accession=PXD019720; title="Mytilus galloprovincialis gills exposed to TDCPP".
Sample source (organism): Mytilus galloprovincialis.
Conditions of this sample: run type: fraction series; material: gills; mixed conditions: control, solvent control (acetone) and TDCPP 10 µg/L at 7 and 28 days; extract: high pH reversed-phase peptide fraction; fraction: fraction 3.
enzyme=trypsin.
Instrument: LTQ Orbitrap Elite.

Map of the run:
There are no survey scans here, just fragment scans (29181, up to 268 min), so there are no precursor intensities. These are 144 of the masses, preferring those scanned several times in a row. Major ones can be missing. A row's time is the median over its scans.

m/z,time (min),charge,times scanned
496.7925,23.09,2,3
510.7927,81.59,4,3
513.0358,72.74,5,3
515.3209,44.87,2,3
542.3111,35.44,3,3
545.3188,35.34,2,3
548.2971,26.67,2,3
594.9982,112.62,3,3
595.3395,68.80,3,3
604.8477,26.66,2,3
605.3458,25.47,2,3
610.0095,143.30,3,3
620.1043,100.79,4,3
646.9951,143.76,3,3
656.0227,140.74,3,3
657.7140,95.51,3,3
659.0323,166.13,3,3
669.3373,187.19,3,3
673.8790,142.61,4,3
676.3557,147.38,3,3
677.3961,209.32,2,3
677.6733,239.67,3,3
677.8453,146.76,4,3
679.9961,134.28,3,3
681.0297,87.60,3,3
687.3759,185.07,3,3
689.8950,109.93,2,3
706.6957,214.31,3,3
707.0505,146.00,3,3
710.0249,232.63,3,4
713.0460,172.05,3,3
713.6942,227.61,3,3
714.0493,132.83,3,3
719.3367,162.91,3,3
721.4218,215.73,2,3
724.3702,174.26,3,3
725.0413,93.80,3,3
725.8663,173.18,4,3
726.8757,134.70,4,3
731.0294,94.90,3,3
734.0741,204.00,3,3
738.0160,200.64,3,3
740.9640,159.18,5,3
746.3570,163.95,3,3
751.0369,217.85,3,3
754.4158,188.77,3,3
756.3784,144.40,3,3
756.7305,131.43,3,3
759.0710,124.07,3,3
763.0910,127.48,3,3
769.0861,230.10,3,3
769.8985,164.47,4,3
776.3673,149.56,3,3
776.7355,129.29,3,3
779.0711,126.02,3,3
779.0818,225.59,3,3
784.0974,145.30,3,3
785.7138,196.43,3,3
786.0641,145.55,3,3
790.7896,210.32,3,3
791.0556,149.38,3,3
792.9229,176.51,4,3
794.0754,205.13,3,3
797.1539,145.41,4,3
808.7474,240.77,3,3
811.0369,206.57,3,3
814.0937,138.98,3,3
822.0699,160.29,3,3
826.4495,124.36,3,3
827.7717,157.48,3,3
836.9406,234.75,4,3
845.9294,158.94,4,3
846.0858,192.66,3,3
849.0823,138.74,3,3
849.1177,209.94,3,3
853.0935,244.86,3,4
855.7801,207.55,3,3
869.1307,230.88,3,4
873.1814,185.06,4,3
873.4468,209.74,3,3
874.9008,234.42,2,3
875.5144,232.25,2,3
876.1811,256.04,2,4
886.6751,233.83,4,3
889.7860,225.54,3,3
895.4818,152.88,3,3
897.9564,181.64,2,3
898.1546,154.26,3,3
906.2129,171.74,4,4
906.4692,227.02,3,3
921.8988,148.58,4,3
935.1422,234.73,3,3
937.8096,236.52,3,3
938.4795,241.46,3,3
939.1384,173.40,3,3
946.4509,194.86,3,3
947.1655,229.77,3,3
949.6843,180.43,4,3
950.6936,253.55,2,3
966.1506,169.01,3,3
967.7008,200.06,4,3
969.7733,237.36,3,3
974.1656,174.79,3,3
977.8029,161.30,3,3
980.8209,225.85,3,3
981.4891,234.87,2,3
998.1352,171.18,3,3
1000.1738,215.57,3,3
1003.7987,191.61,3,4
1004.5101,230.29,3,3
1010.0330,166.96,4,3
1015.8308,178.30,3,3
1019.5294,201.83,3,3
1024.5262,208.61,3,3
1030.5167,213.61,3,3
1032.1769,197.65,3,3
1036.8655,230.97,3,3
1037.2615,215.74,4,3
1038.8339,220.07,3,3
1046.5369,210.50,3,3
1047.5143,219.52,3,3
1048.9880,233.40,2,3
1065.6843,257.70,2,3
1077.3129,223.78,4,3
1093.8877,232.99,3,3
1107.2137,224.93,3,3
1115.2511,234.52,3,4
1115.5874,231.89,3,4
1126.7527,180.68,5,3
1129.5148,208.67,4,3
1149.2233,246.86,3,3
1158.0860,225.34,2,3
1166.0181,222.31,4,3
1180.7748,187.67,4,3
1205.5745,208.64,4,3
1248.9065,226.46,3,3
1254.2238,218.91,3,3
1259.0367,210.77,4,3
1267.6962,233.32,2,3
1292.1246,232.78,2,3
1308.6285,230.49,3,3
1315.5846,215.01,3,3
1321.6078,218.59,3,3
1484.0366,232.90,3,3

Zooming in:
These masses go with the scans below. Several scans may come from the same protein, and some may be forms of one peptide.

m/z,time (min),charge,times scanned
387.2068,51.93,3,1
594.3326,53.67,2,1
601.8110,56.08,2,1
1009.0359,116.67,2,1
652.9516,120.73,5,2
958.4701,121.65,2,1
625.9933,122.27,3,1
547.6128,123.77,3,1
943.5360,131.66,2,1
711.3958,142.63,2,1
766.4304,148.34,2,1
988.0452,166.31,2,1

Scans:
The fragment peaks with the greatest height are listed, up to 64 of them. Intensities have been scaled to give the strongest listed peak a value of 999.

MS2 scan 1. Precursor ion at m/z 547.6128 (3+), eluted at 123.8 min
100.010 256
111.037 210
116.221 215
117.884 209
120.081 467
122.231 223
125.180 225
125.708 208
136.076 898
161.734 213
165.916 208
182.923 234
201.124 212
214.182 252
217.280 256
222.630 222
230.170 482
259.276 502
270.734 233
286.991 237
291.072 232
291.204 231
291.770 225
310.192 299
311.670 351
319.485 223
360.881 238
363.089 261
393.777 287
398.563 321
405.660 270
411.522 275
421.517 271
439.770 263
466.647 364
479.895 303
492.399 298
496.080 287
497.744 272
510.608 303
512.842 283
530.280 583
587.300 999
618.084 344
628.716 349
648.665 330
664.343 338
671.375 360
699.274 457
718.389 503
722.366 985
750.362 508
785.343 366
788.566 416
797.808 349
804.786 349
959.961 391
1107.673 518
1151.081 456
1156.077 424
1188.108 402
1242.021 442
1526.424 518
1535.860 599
Call: (+229.16)-ANDGYLNVNEFR - 90%
Protein: EF-hand domain-containing protein (MGAL_10B044847, A0A8B6BEK1)
Labelled peaks:
ion	m/z
imm F	120.081
imm Y	136.076
intact tag	230.170
b3	530.280
b4	587.300
y5	664.343
a5	722.366
b5	750.362

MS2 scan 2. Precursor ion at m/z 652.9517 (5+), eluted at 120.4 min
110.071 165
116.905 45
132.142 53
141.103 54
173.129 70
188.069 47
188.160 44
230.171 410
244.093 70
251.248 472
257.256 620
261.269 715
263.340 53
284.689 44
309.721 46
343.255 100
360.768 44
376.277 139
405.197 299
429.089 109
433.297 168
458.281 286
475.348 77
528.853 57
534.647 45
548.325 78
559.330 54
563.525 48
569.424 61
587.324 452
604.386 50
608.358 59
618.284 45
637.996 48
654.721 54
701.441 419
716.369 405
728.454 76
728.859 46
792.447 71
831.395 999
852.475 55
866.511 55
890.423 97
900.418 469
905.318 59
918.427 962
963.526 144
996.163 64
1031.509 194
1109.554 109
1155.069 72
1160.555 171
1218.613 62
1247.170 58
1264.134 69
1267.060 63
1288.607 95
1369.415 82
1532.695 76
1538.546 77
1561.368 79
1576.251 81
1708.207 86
Call: (+229.16)-LDEEDSLEQLK(+229.16)EHDTDK(+229.16)DGK(+229.16) - 99%
Protein: Reticulocalbin-3 (MGAL_10B027368, A0A8B6F3F2)
Labelled peaks:
ion	m/z
imm H	110.071
intact tag	230.171
b1	343.255
y1	376.277
y2	433.297
b2	458.281
y3	548.325
a3	559.330
b3	587.324
b4	716.369
internal EQLK(+229.16)	728.454
b5	831.395
b6-H2O	900.418
b6	918.427
b7	1031.509
b8	1160.555
b9	1288.607

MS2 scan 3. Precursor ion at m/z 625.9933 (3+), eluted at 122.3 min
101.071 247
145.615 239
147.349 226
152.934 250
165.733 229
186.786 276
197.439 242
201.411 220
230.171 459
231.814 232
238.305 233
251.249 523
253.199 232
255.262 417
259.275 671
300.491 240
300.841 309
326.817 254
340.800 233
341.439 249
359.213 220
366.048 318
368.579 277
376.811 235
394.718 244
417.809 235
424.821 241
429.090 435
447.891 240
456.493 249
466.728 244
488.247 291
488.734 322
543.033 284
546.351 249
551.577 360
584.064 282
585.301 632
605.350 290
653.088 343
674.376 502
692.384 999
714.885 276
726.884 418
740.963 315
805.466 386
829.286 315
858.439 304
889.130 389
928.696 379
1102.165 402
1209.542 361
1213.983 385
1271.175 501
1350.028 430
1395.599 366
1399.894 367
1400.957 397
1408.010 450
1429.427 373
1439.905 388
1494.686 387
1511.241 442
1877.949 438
Call: (+229.16)-EVFSLTQEQPPESR - 90%
Protein: Cytoplasmic dynein 2 heavy chain 1 (MGAL_10B034164, A0A8B6GUP3)
Labelled peaks:
ion	m/z
imm Q	101.071
intact tag	230.171
b1	359.213
y4	488.247
y5	585.301
b3	605.350
b4-H2O	674.376
b4	692.384
b5	805.466

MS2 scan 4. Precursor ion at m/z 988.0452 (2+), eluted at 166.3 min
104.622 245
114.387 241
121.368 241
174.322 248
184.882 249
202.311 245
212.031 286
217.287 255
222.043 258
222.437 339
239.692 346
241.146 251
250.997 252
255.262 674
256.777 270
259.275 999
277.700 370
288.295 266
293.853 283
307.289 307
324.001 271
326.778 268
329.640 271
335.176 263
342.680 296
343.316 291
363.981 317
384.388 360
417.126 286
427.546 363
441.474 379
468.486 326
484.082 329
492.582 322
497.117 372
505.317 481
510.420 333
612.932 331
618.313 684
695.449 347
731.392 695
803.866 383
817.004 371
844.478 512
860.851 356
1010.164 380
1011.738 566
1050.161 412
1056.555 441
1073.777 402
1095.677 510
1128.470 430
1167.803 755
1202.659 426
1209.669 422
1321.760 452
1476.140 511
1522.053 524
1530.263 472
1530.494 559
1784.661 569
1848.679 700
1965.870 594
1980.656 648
Call: (+229.16)-VC(+57.02)ELLPDSVIDEK(+229.16) - 90%
Protein: Importin N-terminal domain-containing protein (MGAL_10B008018, A0A8B6EVV6)
Labelled peaks:
ion	m/z
y2	505.317
b3	618.313
b4	731.392
b5	844.478
b7	1056.555

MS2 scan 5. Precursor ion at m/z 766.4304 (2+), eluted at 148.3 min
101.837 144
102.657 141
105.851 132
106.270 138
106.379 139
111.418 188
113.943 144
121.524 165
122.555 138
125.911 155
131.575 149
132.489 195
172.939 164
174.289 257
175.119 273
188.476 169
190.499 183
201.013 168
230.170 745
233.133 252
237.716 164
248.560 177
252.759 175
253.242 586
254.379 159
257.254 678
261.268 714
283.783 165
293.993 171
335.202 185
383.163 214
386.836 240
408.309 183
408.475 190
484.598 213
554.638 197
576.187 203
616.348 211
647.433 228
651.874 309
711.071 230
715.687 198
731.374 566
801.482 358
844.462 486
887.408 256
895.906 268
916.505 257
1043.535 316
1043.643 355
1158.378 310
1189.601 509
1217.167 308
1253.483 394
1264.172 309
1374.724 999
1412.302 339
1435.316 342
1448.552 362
Call: (+229.16)-LTGDDLVSVVER - 90%
Protein: Cytoplasmic dynein 2 heavy chain 1 (MGAL_10B034164, A0A8B6GUP3)
Labelled peaks:
ion	m/z
y1	175.119
intact tag	230.170
b4	616.348
b5	731.374
y7	801.482
b6	844.462
y8	916.505
y11	1189.601

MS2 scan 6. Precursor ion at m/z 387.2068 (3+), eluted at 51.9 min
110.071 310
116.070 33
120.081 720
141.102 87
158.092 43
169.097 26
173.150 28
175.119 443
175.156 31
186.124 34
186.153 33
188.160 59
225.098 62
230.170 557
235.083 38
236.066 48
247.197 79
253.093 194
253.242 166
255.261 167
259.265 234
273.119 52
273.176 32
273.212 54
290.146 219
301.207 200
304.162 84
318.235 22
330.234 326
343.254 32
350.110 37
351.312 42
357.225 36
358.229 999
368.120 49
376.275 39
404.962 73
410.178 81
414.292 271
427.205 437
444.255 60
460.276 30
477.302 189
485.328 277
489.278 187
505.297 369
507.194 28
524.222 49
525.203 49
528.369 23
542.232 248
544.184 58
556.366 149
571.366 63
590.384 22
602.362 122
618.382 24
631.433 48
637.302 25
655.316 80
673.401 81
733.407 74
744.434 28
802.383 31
Call: (+229.16)-QFLDHDR - 99%
Protein: EF-hand domain-containing family member C2 (MGAL_10B086786, A0A8B6FB46)
Labelled peaks:
ion	m/z
imm H	110.071
imm F	120.081
y1-NH3	158.092
y1	175.119
internal DH-CO	225.098
intact tag	230.170
internal DH	253.093
y2-NH3	273.119
y2	290.146
a1	330.234
b1	358.229
internal DHD	368.120
y3-NH3	410.178
y3	427.205
a2	477.302
b2	505.297
y4-H2O	524.222
y4-NH3	525.203
y4	542.232
a3	590.384
b3	618.382
y5-H2O	637.302
y5	655.316
b4	733.407
y6	802.383

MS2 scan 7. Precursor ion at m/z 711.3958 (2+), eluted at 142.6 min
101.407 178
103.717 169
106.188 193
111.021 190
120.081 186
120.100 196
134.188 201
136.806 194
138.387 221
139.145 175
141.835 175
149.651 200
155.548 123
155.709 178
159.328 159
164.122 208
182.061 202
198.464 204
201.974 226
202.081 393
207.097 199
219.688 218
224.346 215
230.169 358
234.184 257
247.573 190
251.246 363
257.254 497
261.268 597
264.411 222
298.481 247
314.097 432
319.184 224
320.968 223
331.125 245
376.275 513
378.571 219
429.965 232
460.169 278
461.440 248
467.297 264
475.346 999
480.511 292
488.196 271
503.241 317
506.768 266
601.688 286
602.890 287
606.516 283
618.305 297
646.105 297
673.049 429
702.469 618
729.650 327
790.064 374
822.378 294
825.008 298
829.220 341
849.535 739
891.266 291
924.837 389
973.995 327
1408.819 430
Call: SNEELFNLVK(+229.16) - 99%
Protein: EF-hand domain-containing protein (MGAL_10B044847, A0A8B6BEK1)
Labelled peaks:
ion	m/z
imm F	120.081
b2	202.081
intact tag	230.169
b3-NH3	314.097
b3	331.125
y1	376.275
b4	460.169
y2	475.346
y4	702.469
y5	849.535

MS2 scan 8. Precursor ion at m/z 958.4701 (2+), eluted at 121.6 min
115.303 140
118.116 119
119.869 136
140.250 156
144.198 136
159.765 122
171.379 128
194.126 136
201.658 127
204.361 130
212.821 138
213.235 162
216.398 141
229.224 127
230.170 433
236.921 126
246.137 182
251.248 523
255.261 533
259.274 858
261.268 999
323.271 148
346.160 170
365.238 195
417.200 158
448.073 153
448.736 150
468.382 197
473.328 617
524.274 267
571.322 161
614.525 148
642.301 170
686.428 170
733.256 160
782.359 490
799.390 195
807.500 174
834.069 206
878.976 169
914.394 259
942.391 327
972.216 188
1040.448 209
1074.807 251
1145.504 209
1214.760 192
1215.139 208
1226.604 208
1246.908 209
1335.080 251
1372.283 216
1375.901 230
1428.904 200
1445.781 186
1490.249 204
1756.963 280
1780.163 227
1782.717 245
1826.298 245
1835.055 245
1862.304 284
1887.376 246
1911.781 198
Call: (+229.16)-YMEEC(+57.02)PQEFPK(+229.16) - 90%
Protein: EF-hand domain-containing family member C2 (MGAL_10B086786, A0A8B6FB46)
Labelled peaks:
ion	m/z
intact tag	230.170
a1	365.238
y2	473.328
b2	524.274
b4	782.359
a5	914.394
b5	942.391

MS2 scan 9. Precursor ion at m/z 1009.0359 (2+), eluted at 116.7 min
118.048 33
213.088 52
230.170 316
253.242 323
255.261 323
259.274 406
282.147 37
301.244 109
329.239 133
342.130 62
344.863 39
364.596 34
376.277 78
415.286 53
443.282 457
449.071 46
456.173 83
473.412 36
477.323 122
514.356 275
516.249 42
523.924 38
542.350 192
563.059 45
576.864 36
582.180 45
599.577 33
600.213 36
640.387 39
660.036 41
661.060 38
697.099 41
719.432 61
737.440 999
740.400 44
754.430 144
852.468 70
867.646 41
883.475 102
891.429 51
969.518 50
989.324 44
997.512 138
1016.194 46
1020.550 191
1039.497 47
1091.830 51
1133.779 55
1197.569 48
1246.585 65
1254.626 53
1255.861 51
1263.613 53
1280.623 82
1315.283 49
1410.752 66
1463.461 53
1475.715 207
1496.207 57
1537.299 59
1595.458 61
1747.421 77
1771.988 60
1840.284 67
Call: (+229.16)-VNVPDENPADPYTK(+229.16) - 99%
Protein: EF-hand domain-containing family member C2 (MGAL_10B086786, A0A8B6FB46)
Labelled peaks:
ion	m/z
internal PD	213.088
intact tag	230.170
a1	301.244
b1	329.239
internal PDE	342.130
y1	376.277
a2	415.286
b2	443.282
internal PDEN	456.173
y2	477.323
a3	514.356
b3	542.350
y3	640.387
y4-H2O	719.432
y4	737.440
b5	754.430
y5	852.468
b6	883.475
a7	969.518
b7	997.512
y7	1020.550
b10-NH3	1263.613
b10	1280.623
y11	1475.715

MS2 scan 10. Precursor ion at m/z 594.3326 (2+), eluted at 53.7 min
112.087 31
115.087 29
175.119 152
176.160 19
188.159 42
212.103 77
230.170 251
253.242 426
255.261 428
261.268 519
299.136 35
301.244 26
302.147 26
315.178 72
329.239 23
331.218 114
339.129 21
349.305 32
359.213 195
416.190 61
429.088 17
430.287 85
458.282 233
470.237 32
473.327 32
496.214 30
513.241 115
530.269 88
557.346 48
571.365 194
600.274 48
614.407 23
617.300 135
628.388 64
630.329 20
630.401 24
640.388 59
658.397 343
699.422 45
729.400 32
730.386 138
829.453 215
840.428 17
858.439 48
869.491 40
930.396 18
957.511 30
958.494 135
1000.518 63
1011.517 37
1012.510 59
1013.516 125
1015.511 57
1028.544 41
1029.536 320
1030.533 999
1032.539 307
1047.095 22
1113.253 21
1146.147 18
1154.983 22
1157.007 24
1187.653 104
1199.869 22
Call: (+229.16)-EVISPNSGR - 99%
Protein: EF-hand domain-containing family member C2 (MGAL_10B086786, A0A8B6FB46)
Labelled peaks:
ion	m/z
imm R-NH3	112.087
y1	175.119
intact tag	230.170
internal SPN	299.136
y3-NH3	302.147
a1	331.218
b1	359.213
y4-NH3	416.190
a2	430.287
b2	458.282
y5-NH3	513.241
y5	530.269
b3	571.365
y6-NH3	600.274
y6	617.300
a4	630.401
b4-H2O	640.388
b4	658.397
y7	730.386
y8	829.453
b6	869.491
p	1187.653
Further peaks fit a co-eluting peptide: (+229.16)-VEVAAQANR, charge 2, m/z 593.84; its peaks: b3 557.346, b4 628.388, y6 630.329, b5 699.422, y7 729.400, y8 858.439

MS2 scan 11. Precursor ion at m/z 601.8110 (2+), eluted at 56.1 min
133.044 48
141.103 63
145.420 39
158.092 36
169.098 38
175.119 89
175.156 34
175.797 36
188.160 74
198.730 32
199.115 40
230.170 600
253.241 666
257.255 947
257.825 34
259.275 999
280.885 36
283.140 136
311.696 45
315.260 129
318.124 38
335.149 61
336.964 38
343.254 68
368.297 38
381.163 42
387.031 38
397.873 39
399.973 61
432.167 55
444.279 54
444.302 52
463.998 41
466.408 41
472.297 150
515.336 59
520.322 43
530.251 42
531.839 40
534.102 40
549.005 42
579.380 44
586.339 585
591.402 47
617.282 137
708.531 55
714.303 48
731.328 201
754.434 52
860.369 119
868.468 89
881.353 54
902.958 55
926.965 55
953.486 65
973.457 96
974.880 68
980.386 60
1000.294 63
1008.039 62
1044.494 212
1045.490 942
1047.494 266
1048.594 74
Call: (+229.16)-IENPANC(+57.02)R - 99%
Protein: Protein kinase domain-containing protein (MGAL_10B041998, A0A8B6DPF9)
Labelled peaks:
ion	m/z
imm C(cam)	133.044
y1-NH3	158.092
y1	175.119
intact tag	230.170
internal NPA	283.140
a1	315.260
y2-NH3	318.124
y2	335.149
b1	343.254
y3-NH3	432.167
a2	444.302
b2	472.297
b3	586.339
y5	617.282
y6-NH3	714.303
y6	731.328
b5	754.434
y7	860.369
b6	868.468

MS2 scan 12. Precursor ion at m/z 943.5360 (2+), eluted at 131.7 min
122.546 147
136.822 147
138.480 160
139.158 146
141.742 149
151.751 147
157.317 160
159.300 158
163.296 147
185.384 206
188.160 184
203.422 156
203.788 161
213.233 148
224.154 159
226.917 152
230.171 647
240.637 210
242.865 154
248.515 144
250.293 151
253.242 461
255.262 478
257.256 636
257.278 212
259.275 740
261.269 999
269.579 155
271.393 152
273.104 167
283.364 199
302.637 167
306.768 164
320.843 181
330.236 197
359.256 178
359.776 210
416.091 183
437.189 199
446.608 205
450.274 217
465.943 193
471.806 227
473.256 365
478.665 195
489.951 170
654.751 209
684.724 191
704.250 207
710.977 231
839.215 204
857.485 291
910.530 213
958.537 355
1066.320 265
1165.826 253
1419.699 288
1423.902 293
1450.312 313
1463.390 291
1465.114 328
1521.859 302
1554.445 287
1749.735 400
Call: (+229.16)-QDLLSAAPADEVAK(+229.16) - 60%
Protein: ADP-ribosylation factor-like protein 3 (MGAL_10B044394, A0A8B6ELF4), if the peptide is right
Labelled peaks:
ion	m/z
intact tag	230.171
a1	330.236
y1-NH3	359.256
b2	473.256
b6	857.485
b7-H2O	910.530
y7	958.537

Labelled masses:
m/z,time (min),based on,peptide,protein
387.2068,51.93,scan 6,(+229.16)-QFLDHDR,EF-hand domain-containing family member C2 (A0A8B6FB46)
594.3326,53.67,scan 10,(+229.16)-EVISPNSGR,EF-hand domain-containing family member C2 (A0A8B6FB46)
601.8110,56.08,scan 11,(+229.16)-IENPANC(+57.02)R,Protein kinase domain-containing protein (A0A8B6DPF9)
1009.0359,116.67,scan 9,(+229.16)-VNVPDENPADPYTK(+229.16),EF-hand domain-containing family member C2 (A0A8B6FB46)
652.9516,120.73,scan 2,(+229.16)-LDEEDSLEQLK(+229.16)EHDTDK(+229.16)DGK(+229.16),Reticulocalbin-3 (A0A8B6F3F2)
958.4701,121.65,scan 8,(+229.16)-YMEEC(+57.02)PQEFPK(+229.16),EF-hand domain-containing family member C2 (A0A8B6FB46)
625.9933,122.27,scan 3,(+229.16)-EVFSLTQEQPPESR,Cytoplasmic dynein 2 heavy chain 1 (A0A8B6GUP3)
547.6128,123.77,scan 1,(+229.16)-ANDGYLNVNEFR,EF-hand domain-containing protein (A0A8B6BEK1)
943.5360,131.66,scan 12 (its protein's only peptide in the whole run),(+229.16)-QDLLSAAPADEVAK(+229.16) (uncertain),"ADP-ribosylation factor-like protein 3 (A0A8B6ELF4), if the peptide is right (rests on one peptide)"
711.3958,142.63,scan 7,SNEELFNLVK(+229.16),EF-hand domain-containing protein (A0A8B6BEK1)
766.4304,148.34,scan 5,(+229.16)-LTGDDLVSVVER,Cytoplasmic dynein 2 heavy chain 1 (A0A8B6GUP3)
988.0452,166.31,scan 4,(+229.16)-VC(+57.02)ELLPDSVIDEK(+229.16),Importin N-terminal domain-containing protein (A0A8B6EVV6)

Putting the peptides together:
- Scans 1 and 7: 2 peptides of EF-hand domain-containing protein (MGAL_10B044847, A0A8B6BEK1). These scans cover residues 627-636 and 886-897 of its 948 residues.
- Scans 3 and 5: 2 peptides of Cytoplasmic dynein 2 heavy chain 1 (MGAL_10B034164, A0A8B6GUP3). These scans cover residues 1649-1662 and 2043-2054 of its 2481 residues.
- Scans 6, 8, 9 and 10: 4 peptides of EF-hand domain-containing family member C2 (MGAL_10B086786, A0A8B6FB46). These scans cover residues 197-210, 233-239, 276-284 and 541-551 of its 757 residues.